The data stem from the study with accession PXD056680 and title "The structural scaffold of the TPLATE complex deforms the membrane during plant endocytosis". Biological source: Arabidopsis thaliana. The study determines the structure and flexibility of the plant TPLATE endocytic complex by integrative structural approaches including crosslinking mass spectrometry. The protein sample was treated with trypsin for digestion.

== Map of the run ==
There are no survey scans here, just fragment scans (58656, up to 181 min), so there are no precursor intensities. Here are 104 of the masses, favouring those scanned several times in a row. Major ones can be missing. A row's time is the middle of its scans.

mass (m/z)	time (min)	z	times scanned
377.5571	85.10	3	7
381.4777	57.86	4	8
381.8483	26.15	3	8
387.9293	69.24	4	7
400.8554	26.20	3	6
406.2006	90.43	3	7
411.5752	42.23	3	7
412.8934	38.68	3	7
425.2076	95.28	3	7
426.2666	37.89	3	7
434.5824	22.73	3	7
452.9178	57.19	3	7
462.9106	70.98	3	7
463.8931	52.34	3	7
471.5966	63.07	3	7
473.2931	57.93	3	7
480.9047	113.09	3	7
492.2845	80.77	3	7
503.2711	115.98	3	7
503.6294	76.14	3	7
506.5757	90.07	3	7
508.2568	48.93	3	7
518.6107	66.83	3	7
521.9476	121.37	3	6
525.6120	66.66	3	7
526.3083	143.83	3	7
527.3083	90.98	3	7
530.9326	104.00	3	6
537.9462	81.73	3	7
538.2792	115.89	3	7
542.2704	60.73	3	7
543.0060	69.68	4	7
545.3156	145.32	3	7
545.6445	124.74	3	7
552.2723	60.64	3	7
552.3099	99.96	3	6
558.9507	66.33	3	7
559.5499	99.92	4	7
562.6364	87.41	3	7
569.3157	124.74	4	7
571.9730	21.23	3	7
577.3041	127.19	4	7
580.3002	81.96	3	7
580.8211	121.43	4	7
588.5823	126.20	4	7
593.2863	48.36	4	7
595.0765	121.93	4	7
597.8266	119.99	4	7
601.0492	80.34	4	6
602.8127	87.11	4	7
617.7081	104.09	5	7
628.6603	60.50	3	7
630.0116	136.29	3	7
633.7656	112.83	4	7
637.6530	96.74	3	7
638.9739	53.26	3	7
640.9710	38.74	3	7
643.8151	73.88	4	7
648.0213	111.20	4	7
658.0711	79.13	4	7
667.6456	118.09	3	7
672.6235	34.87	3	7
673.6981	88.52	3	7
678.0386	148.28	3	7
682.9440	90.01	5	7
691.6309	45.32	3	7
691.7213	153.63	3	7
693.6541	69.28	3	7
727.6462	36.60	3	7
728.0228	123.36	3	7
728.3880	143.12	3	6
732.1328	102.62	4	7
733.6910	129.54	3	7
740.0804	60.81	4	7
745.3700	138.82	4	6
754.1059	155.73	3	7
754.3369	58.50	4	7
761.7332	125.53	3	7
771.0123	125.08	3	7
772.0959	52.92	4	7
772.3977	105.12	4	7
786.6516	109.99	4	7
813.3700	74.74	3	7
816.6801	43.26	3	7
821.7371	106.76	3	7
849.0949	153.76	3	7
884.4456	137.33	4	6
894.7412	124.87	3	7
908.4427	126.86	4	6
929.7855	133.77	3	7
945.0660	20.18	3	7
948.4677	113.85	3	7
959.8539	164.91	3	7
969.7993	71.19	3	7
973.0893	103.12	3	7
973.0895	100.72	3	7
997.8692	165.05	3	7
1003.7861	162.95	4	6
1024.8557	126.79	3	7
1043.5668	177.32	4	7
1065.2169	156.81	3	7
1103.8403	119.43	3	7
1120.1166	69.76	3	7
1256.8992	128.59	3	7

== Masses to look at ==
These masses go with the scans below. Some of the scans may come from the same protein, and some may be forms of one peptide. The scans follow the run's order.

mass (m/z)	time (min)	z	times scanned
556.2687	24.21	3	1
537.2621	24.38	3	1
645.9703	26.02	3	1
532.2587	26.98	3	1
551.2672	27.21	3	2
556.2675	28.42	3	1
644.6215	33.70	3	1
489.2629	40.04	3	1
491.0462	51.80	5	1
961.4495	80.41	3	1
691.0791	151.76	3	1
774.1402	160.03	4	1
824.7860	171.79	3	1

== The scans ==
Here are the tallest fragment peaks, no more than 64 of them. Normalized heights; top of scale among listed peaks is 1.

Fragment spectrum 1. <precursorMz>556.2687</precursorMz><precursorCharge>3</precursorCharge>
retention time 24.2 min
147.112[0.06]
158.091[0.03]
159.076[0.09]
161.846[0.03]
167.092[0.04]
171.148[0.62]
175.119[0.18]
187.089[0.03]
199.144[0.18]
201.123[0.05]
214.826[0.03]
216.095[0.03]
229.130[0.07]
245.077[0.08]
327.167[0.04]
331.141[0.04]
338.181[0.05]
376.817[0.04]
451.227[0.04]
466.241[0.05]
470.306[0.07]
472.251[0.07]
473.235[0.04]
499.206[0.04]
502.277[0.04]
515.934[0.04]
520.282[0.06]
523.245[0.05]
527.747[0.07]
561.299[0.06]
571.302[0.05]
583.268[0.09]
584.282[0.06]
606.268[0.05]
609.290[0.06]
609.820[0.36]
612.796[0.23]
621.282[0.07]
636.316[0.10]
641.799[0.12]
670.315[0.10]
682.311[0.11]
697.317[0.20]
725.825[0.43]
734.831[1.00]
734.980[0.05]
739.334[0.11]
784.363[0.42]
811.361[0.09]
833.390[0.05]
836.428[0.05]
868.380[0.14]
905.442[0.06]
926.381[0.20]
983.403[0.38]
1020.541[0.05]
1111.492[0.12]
What it could be:
1) VVEDLKDESE[+57.0215]QYR (35%)
2) VVEDLKDE[+57.0215]SEQYR (30%)
The peaks do not settle the modification site.
From: hypothetical protein (AN1_LOCUS26742, A0A654GF01), if the peptide is right
What each peak is for the leading candidate: y(11)++ at 734.831 | a(2) at 171.148 | y(11)-H2O++ at 725.825 | y(12)++ at 784.363 | y(7) at 983.403 | y(9)++ at 612.796 | b(2) at 199.144 | y(1) at 175.119 | y(6) at 868.380 | y(8) at 1111.492 | y(5) at 739.334 | y(10)++ at 670.315 | int(ED) at 245.077 | y(3) at 466.241 | y(12)+++ at 523.245 | y(2) at 338.181 | y(1)-NH3 at 158.091

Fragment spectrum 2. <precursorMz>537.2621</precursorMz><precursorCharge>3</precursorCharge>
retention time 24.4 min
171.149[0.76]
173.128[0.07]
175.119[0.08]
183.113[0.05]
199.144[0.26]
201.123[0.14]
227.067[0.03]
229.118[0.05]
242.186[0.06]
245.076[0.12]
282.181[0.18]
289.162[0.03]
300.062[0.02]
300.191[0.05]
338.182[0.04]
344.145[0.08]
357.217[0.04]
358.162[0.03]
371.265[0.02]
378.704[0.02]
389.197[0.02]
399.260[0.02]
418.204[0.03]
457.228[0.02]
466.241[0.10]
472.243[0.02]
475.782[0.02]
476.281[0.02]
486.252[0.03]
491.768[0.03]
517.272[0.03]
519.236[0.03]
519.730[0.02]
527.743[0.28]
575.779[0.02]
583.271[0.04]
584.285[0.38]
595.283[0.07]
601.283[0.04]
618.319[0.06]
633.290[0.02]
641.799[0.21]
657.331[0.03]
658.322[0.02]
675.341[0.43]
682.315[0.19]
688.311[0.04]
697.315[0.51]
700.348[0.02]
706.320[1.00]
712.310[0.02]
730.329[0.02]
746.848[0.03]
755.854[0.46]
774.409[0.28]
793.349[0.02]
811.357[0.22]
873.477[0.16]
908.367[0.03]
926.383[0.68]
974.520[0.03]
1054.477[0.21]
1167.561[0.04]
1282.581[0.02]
What it could be:
1) VVEDLKDESEQYR (99%)
From: hypothetical protein (AN1_LOCUS26742, A0A654GF01)
What each peak is: y(11)++ at 706.320 | a(2) at 171.149 | y(7) at 926.383 | y(11)-H2O++ at 697.315 | y(12)++ at 755.854 | y(9)++ at 584.285 | y(8)++ at 527.743 | b(2) at 199.144 | y(6) at 811.357 | y(10)++ at 641.799 | y(8) at 1054.477 | y(5) at 682.315 | int(VE-CO) at 201.123 | int(ED) at 245.076 | y(3) at 466.241 | y(1) at 175.119 | int(VED) at 344.145 | y(4) at 595.283 | int(LK) at 242.186 | a(3) at 300.191 | int(VE) at 229.118 | y(2) at 338.182 | y(9) at 1167.561 | y(12)-H2O++ at 746.848 | int(ED-H2O) at 227.067 | y(7)-H2O at 908.367 | int(EDLK) at 486.252 | int(EDL) at 358.162 | y(10)-NH3++ at 633.290 | y(6)-H2O at 793.349 | y(10) at 1282.581 | int(DLKD) at 472.243 | int(VEDL) at 457.228

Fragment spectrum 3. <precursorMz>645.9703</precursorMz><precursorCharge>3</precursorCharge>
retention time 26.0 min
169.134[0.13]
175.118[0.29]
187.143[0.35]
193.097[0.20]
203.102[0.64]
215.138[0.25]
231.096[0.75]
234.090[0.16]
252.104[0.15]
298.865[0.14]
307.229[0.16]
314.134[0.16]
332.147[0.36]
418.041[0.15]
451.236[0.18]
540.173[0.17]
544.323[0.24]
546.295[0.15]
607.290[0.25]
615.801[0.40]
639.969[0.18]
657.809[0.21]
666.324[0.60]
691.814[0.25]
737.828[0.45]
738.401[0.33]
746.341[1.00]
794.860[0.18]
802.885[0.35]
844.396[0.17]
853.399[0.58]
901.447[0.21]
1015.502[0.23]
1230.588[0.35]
What it could be:
1) TETLC[+57.0215]TGTGNYGHGNVVR (99%)
From: Inactive TPR repeat-containing thioredoxin TTL3 (TTL3, Q9SIN1)
What each peak is: y(14)++ at 746.341 | b(2) at 231.096 | a(2) at 203.102 | y(13)++ at 666.324 | y(16)++ at 853.399 | y(14)-NH3++ at 737.828 | y(12)++ at 615.801 | b(3) at 332.147 | y(15)++ at 802.885 | y(12) at 1230.588 | int(TL-CO) at 187.143 | y(7) at 738.401 | y(1) at 175.118 | int(TL) at 215.138 | y(12)-NH3++ at 607.290 | y(5) at 544.323 | y(9) at 1015.502 | y(13)-NH3++ at 657.809 | y(8) at 901.447 | precursor-H2O+++ at 639.969 | y(8)++ at 451.236 | y(16)-H2O++ at 844.396 | b(3)-H2O at 314.134

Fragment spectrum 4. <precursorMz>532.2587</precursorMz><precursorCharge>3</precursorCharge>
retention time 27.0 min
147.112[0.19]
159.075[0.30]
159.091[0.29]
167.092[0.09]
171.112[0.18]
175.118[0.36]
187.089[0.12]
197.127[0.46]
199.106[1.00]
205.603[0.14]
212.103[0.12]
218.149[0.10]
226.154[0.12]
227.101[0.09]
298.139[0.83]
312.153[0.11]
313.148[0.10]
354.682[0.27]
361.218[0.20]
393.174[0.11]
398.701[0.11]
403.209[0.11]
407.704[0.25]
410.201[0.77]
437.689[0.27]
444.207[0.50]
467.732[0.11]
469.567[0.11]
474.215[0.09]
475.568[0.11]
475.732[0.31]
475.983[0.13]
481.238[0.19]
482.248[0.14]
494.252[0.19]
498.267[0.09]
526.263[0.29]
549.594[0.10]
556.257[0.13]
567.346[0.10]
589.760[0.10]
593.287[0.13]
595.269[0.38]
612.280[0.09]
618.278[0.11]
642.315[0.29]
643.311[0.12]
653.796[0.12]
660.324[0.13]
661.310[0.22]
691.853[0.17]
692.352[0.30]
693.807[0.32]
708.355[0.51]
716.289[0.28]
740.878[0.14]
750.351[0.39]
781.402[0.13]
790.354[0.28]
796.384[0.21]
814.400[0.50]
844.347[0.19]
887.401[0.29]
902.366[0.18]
What it could be:
1) HRWDLPEEDGAAAK (99%)
From: hypothetical protein (AN1_LOCUS26742, A0A654GF01)
What each peak is: b(4)++ at 298.139 | b(5) at 708.355 | y(9)++ at 444.207 | b(4) at 595.269 | precursor-H2O+++ at 526.263 | imm. W at 159.091 | y(9) at 887.401 | y(8) at 790.354 | b(5)++ at 354.682 | y(7) at 661.310 | y(1) at 147.112 | y(7)-H2O at 643.311 | b(11)++ at 653.796 | b(7)++ at 467.732 | b(6)++ at 403.209 | b(10)++ at 618.278 | y(2) at 218.149 | b(9)++ at 589.760

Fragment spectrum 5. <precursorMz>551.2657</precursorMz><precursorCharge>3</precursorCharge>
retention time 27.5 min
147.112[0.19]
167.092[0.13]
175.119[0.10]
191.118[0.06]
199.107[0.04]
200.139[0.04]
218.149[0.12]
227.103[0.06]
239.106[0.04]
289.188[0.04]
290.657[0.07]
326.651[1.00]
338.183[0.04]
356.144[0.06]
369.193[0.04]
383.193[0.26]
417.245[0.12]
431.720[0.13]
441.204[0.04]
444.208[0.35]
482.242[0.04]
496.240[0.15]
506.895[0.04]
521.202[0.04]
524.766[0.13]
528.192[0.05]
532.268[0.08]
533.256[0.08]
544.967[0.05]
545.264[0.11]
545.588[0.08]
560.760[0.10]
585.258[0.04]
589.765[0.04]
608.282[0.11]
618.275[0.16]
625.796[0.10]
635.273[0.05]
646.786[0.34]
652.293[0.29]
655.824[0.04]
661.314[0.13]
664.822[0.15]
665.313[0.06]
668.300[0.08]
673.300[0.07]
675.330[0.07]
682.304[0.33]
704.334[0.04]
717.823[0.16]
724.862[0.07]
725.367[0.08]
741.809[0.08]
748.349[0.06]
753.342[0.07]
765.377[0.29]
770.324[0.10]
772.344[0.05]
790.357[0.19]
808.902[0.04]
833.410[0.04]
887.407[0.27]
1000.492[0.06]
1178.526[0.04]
What it could be:
1) H[+57.0215]RWDLPEEDGAAAK (35%)
2) [+57.0215]-HRWDLPEEDGAAAK (35%)
The peaks do not settle the modification site.
From: hypothetical protein (AN1_LOCUS26742, A0A654GF01), if the peptide is right
What each peak is for the leading candidate: b(4)++ at 326.651 | y(9)++ at 444.208 | b(10)++ at 646.786 | b(11)++ at 682.304 | b(5) at 765.377 | b(4) at 652.293 | y(9) at 887.407 | b(5)++ at 383.193 | y(8) at 790.357 | y(1) at 147.112 | b(12)++ at 717.823 | b(9)++ at 618.275 | b(7)++ at 496.240 | b(6)++ at 431.720 | y(7) at 661.314 | a(1) at 167.092 | y(5) at 417.245 | y(2) at 218.149 | precursor-H2O+++ at 545.264 | b(8)++ at 560.760 | y(6) at 532.268 | precursor-NH3+++ at 545.588 | b(13)++ at 753.342 | b(11)-H2O++ at 673.300 | int(PEE) at 356.144 | b(5)-NH3 at 748.349 | int(PE) at 227.103 | y(10) at 1000.492 | b(4)-NH3 at 635.273 | int(PEEDG) at 528.192 | y(8)-H2O at 772.344 | y(2)-H2O at 200.139 | y(3) at 289.188 | int(PE-CO) at 199.107

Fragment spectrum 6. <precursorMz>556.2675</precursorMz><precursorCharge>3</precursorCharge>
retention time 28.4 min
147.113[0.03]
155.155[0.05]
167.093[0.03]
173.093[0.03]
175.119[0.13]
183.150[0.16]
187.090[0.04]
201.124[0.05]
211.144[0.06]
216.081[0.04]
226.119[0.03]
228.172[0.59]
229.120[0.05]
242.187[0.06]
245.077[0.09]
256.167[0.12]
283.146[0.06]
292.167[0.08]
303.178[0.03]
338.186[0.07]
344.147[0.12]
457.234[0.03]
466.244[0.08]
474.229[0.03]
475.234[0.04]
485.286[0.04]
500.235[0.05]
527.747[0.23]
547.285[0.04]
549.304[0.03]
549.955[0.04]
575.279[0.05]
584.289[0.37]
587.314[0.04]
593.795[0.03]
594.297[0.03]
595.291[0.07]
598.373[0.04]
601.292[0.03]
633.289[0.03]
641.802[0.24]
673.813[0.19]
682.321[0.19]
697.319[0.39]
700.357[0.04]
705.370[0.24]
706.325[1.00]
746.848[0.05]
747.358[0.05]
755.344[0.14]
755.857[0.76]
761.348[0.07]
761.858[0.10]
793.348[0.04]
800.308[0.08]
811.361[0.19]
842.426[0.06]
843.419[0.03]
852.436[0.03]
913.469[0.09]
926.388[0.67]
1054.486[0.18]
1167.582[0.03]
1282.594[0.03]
Compared with scan 2, the neutral mass is about 57.02 Da heavier. Shared peaks include scan 2's y(8), y(8)++, y(9), y(9)++, y(10), y(10)++, y(11)++ and y(12)++. Shifted by that mass: scan 2's b(2) to 256.167.
What it could be:
1) [+57.0215]-VVEDLKDESEQYR (80%)
From: hypothetical protein (AN1_LOCUS26742, A0A654GF01), if the peptide is right
What each peak is: y(11)++ at 706.325 | y(12)++ at 755.857 | y(7) at 926.388 | a(2) at 228.172 | y(11)-H2O++ at 697.319 | y(9)++ at 584.289 | y(10)++ at 641.802 | y(8)++ at 527.747 | y(6) at 811.361 | y(5) at 682.321 | y(8) at 1054.486 | y(1) at 175.119 | b(2) at 256.167 | int(VED) at 344.147 | int(ED) at 245.077 | y(3) at 466.244 | y(4) at 595.291 | y(2) at 338.186 | int(LK) at 242.187 | int(VE-CO) at 201.124 | y(9)-H2O++ at 575.279 | int(VE) at 229.120 | b(12)++ at 746.848 | b(4) at 500.235 | y(6)-H2O at 793.348 | int(VEDL) at 457.234 | b(10)++ at 601.292 | y(9) at 1167.582 | y(10) at 1282.594 | y(10)-NH3++ at 633.289

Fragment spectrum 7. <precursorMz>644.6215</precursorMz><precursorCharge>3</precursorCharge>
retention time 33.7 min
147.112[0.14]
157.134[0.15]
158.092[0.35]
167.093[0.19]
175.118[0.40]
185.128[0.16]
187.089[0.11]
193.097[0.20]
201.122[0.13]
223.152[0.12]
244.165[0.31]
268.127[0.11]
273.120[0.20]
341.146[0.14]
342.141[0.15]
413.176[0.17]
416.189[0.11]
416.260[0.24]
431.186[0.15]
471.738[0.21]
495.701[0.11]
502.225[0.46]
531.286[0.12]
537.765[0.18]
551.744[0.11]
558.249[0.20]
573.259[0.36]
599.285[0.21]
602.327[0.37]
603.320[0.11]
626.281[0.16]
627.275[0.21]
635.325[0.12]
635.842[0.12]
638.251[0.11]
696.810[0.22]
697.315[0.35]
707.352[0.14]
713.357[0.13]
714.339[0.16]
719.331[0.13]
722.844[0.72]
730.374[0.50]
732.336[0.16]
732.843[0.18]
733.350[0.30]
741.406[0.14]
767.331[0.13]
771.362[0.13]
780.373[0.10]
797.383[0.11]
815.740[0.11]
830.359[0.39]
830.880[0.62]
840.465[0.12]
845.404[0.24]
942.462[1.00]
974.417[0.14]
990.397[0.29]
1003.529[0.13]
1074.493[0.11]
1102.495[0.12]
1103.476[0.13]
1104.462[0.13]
What it could be:
1) HIC[+57.0215]FSGQC[+57.0215]PDQADLQR (99%)
From: Inactive TPR repeat-containing thioredoxin TTL3 (TTL3, Q9SIN1)
What each peak is: y(8) at 942.462 | y(6) at 730.374 | y(1) at 175.118 | b(7) at 830.359 | y(5) at 602.327 | y(1)-NH3 at 158.092 | b(8) at 990.397 | y(3) at 416.260 | y(7) at 845.404 | b(5)-H2O at 627.275 | y(8)++ at 471.738 | b(4) at 558.249 | int(SGQ) at 273.120 | int(PDQ) at 341.146 | y(6)-NH3 at 713.357 | a(2) at 223.152 | y(4) at 531.286 | y(9) at 1102.495 | b(8)++ at 495.701 | y(9)++ at 551.744

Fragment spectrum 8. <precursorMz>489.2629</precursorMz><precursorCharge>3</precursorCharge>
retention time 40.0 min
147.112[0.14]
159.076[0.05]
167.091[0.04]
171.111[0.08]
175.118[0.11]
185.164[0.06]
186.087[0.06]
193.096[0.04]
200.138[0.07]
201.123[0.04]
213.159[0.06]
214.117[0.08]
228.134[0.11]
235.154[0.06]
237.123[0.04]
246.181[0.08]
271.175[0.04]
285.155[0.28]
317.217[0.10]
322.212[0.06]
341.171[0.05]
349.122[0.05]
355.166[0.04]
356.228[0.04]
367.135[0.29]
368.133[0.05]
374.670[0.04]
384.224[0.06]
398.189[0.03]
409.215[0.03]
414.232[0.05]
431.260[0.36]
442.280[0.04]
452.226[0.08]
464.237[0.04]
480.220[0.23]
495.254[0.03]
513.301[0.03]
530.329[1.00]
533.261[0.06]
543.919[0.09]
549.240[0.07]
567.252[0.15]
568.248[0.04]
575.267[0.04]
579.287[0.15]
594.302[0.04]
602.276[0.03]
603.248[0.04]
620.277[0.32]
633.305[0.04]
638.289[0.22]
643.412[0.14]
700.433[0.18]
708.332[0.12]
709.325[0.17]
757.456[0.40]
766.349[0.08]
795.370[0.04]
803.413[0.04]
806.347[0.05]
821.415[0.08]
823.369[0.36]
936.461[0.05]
What it could be:
1) DNHISAAGGIVNAVK (99%)
From: Nicotinate-nucleotide pyrophosphorylase [carboxylating], chloroplastic (QPT, Q9ZU32)
What each peak is: y(5) at 530.329 | y(8) at 757.456 | y(4) at 431.260 | b(9) at 823.369 | b(6)-H2O at 620.277 | b(3) at 367.135 | int(VNA) at 285.155 | b(4) at 480.220 | b(6) at 638.289 | y(7) at 700.433 | b(7) at 709.325 | b(5) at 567.252 | y(1) at 147.112 | y(6) at 643.412 | int(GGI) at 228.134 | y(3) at 317.217 | int(VN) at 214.117 | y(2) at 246.181 | a(4) at 452.226 | int(GI) at 171.111 | b(8) at 766.349 | b(5)-H2O at 549.240 | y(6)++ at 322.212 | int(IV) at 213.159 | int(GIVN) at 384.224 | int(NA) at 186.087 | int(IV-CO) at 185.164 | b(10) at 936.461 | y(4)-NH3 at 414.232 | int(SA) at 159.076 | b(3)-H2O at 349.122 | b(9)-NH3 at 806.347 | b(8)-H2O++ at 374.670 | a(9) at 795.370 | b(7)++ at 355.166 | int(IS) at 201.123 | y(5)-NH3 at 513.301

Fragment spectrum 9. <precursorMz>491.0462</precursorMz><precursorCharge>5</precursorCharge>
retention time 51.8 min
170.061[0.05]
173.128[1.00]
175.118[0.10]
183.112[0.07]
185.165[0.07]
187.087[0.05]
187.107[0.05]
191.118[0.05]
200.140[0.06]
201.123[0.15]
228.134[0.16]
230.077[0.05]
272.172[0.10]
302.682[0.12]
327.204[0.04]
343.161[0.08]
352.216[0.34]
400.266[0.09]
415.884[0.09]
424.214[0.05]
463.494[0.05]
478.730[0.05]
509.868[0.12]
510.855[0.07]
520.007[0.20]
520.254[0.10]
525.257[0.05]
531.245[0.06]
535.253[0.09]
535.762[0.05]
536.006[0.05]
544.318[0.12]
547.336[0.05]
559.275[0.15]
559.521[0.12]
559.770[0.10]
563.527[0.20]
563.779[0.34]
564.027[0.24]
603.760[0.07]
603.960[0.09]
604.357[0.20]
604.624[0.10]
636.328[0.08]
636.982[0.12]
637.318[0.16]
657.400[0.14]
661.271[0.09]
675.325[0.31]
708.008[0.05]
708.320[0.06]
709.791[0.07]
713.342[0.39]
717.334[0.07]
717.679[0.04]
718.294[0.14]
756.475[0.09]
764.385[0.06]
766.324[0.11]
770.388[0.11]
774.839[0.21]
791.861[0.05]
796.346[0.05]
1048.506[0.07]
What it could be:
1) SILNDVARPH[+57.0215]NEDDDVGFKPR (50%)
2) SILNDVARPHNE[+57.0215]DDDVGFKPR (15%)
The peaks do not settle the modification site.
From: hypothetical protein (AN1_LOCUS26742, A0A654GF01), if the peptide is right
What each peak is for the leading candidate: a(2) at 173.128 | y(18)+++ at 713.342 | y(6)++ at 352.216 | y(17)+++ at 675.325 | y(5) at 604.357 | int(LN) at 228.134 | y(16)+++ 13C at 637.318 | b(2) at 201.123 | y(5)++ at 302.682 | y(16)+++ at 636.982 | y(2) at 272.172 | y(1) at 175.118 | y(15)+++ at 603.960 | y(3) at 400.266 | int(LND) at 343.161 | b(2)-H2O at 183.112 | y(9) at 1048.506 | int(LN-CO) at 200.140 | y(13)++ at 791.861 | y(4) at 547.336 | int(ND) at 230.077

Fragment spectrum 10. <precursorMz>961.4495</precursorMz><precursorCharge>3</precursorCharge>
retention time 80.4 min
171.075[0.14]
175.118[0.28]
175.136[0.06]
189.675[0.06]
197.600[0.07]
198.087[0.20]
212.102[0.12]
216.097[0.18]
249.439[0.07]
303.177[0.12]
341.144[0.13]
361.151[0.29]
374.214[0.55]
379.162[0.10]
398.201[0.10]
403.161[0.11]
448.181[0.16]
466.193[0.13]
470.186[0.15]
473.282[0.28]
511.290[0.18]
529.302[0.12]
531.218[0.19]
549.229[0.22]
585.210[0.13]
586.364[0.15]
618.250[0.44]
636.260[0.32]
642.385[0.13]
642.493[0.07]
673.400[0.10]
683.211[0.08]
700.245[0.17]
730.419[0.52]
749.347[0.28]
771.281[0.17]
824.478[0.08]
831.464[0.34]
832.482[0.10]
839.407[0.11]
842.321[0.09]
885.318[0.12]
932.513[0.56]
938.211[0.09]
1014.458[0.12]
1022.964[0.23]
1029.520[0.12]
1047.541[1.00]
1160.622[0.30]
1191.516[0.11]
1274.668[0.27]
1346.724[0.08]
What it could be:
1) [+57.0215]-ASYSTSIAPNEEDDANLDTTGSLVAQR (75%)
From: hypothetical protein (AN1_LOCUS26742, A0A654GF01), if the peptide is right
What each peak is: y(10) at 1047.541 | y(9) at 932.513 | y(3) at 374.214 | y(7) at 730.419 | y(8) at 831.464 | b(6)-H2O at 636.260 | y(11) at 1160.622 | b(3)-H2O at 361.151 | y(1) at 175.118 | b(7)-H2O at 749.347 | y(4) at 473.282 | y(12) at 1274.668 | y(19)++ at 1022.964 | b(5)-H2O at 549.229 | b(2)-H2O at 198.087 | b(2) at 216.097 | int(PNEEDD) at 700.245 | b(4)-H2O at 448.181 | y(5) at 586.364 | int(PNEE) at 470.186 | int(PNE) at 341.144 | int(PNEED) at 585.210 | b(4) at 466.193 | y(2) at 303.177 | y(19)-NH3++ at 1014.458 | int(PN) at 212.102 | y(6) at 673.400 | b(3) at 379.162

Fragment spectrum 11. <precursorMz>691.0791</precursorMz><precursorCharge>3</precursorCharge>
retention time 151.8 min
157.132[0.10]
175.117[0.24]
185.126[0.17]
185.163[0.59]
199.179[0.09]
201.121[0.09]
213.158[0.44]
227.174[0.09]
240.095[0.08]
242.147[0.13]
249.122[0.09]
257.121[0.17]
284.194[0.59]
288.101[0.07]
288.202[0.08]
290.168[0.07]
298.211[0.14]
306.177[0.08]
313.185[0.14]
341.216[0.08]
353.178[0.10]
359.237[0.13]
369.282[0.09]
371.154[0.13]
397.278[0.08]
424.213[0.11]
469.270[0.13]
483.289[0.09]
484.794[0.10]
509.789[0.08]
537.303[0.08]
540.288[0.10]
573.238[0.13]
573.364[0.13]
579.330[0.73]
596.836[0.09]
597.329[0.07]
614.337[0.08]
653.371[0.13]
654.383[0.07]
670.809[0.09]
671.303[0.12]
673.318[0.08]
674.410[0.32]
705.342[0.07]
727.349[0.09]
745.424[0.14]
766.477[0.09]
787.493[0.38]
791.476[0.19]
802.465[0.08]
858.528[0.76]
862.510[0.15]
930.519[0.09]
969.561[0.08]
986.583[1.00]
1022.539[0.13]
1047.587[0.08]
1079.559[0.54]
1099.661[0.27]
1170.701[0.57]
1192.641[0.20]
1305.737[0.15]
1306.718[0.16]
What it could be:
1) IVQQIAILIGC[+57.0215]AVLPH[+57.0215]LR (75%)
From: hypothetical protein (AN1_LOCUS26742, A0A654GF01), if the peptide is right
What each peak is: y(4) at 579.330 | a(2) at 185.163 | int(LIG) at 284.194 | y(9) at 1079.559 | b(2) at 213.158 | y(1) at 175.117 | y(10) at 1192.641 | y(6) at 791.476 | y(11) at 1305.737 | y(7) at 862.510 | int(QIA) at 313.185 | y(13)++ at 745.424 | int(IAI) at 298.211 | b(4) at 469.270 | y(8) at 1022.539 | y(11)++ at 653.371 | y(9)++ at 540.288 | y(10)++ at 596.836 | b(7) at 766.477 | b(3) at 341.216 | y(2) at 288.202 | int(ILIG) at 397.278 | y(4)++ at 290.168

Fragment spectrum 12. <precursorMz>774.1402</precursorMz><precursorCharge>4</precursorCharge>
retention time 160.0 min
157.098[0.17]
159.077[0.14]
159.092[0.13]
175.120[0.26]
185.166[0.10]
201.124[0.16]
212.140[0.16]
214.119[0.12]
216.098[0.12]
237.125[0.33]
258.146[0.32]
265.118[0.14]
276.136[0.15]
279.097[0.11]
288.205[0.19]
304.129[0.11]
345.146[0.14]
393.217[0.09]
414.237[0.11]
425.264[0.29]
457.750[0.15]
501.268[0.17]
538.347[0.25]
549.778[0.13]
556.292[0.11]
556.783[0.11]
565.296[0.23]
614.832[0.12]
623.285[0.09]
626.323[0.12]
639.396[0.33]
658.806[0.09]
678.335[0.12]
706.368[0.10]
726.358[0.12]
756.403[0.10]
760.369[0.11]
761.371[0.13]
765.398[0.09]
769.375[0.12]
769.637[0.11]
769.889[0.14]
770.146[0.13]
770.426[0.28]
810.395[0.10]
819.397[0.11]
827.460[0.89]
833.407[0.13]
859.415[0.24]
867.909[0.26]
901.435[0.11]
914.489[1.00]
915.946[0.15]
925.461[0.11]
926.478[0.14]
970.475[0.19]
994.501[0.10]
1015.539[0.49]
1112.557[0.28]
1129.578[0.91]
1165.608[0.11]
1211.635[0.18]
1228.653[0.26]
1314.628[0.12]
What it could be:
1) VGTYDTQLVEHFFQSLVNTSGMTLHIR (99%)
From: Imidazoleglycerol-phosphate dehydratase 1, chloroplastic (HISN5A, P34047) (or a close relative)
What each peak is: y(8) at 914.489 | y(10) at 1129.578 | y(7) at 827.460 | y(9) at 1015.539 | int(TY-CO) at 237.125 | y(5) at 639.396 | b(3) at 258.146 | y(3) at 425.264 | y(10)-NH3 at 1112.557 | y(1) at 175.120 | y(11) at 1228.653 | b(15)-H2O++ at 867.909 | y(4) at 538.347 | y(10)++ at 565.296 | y(2) at 288.205 | y(11)-NH3 at 1211.635 | b(2) at 157.098 | int(SL) at 201.124 | int(FQ) at 276.136 | y(8)++ at 457.750 | int(GT) at 159.077 | int(TY) at 265.118 | precursor-NH3++++ at 769.889 | b(14)++ at 833.407 | precursor-NH3++++ 13C at 770.146 | int(VN) at 214.119 | int(QS) at 216.098 | b(13)++ at 769.375 | y(11)++ at 614.832 | y(7)++ at 414.237 | y(10)-H2O++ at 556.292 | precursor-H2O++++ at 769.637 | int(YD) at 279.097 | b(13)-H2O++ at 760.369 | y(10)-NH3++ at 556.783 | y(18)+++ at 706.368

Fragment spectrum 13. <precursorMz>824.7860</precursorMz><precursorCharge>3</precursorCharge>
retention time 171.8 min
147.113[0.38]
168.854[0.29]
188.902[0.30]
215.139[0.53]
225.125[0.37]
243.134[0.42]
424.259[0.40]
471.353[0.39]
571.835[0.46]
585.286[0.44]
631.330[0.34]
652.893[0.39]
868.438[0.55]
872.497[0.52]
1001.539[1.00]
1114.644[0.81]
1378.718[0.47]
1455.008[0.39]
What it could be:
1) ELNIDPSVILTYLEELEQLLK (90%)
From: Aspartokinase 1, chloroplastic (AK1, Q9LYU8)
What each peak is: y(8) at 1001.539 | y(9) at 1114.644 | b(8) at 868.438 | a(2) at 215.139 | y(7) at 872.497 | b(5) at 585.286 | b(2) at 243.134 | y(1) at 147.113 | b(2)-H2O at 225.125

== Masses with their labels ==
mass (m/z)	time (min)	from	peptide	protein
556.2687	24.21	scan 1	VVEDLKDESE[+57.0215]QYR (only a guess)	hypothetical protein (A0A654GF01), if the peptide is right
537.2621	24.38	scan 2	VVEDLKDESEQYR	hypothetical protein (A0A654GF01)
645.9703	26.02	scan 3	TETLC[+57.0215]TGTGNYGHGNVVR	TTL3
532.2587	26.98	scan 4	HRWDLPEEDGAAAK	hypothetical protein (A0A654GF01)
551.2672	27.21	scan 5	H[+57.0215]RWDLPEEDGAAAK (only a guess)	hypothetical protein (A0A654GF01), if the peptide is right
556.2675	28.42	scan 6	[+57.0215]-VVEDLKDESEQYR (uncertain)	hypothetical protein (A0A654GF01), if the peptide is right
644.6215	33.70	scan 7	HIC[+57.0215]FSGQC[+57.0215]PDQADLQR	TTL3
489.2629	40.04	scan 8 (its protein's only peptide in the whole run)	DNHISAAGGIVNAVK	QPT (rests on one peptide)
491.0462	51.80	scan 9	SILNDVARPH[+57.0215]NEDDDVGFKPR (uncertain)	hypothetical protein (A0A654GF01), if the peptide is right
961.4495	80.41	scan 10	[+57.0215]-ASYSTSIAPNEEDDANLDTTGSLVAQR (uncertain)	hypothetical protein (A0A654GF01), if the peptide is right
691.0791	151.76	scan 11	IVQQIAILIGC[+57.0215]AVLPH[+57.0215]LR (uncertain)	hypothetical protein (A0A654GF01), if the peptide is right
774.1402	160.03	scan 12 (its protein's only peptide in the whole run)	VGTYDTQLVEHFFQSLVNTSGMTLHIR	HISN5A (or a close relative) (rests on one peptide)
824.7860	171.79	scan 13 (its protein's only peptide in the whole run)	ELNIDPSVILTYLEELEQLLK	AK1 (rests on one peptide)

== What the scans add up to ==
- Scans 2 and 4: 2 peptides of hypothetical protein (AN1_LOCUS26742, A0A654GF01). These scans cover residues 193-206 and 818-830 of its 1270 residues. Scans 1, 5, 6, 9, 10 and 11 may belong here too.
- Scans 3 and 7: 2 peptides of Inactive TPR repeat-containing thioredoxin TTL3 (TTL3, Q9SIN1). These scans cover residues 182-199 and 310-325 of its 691 residues.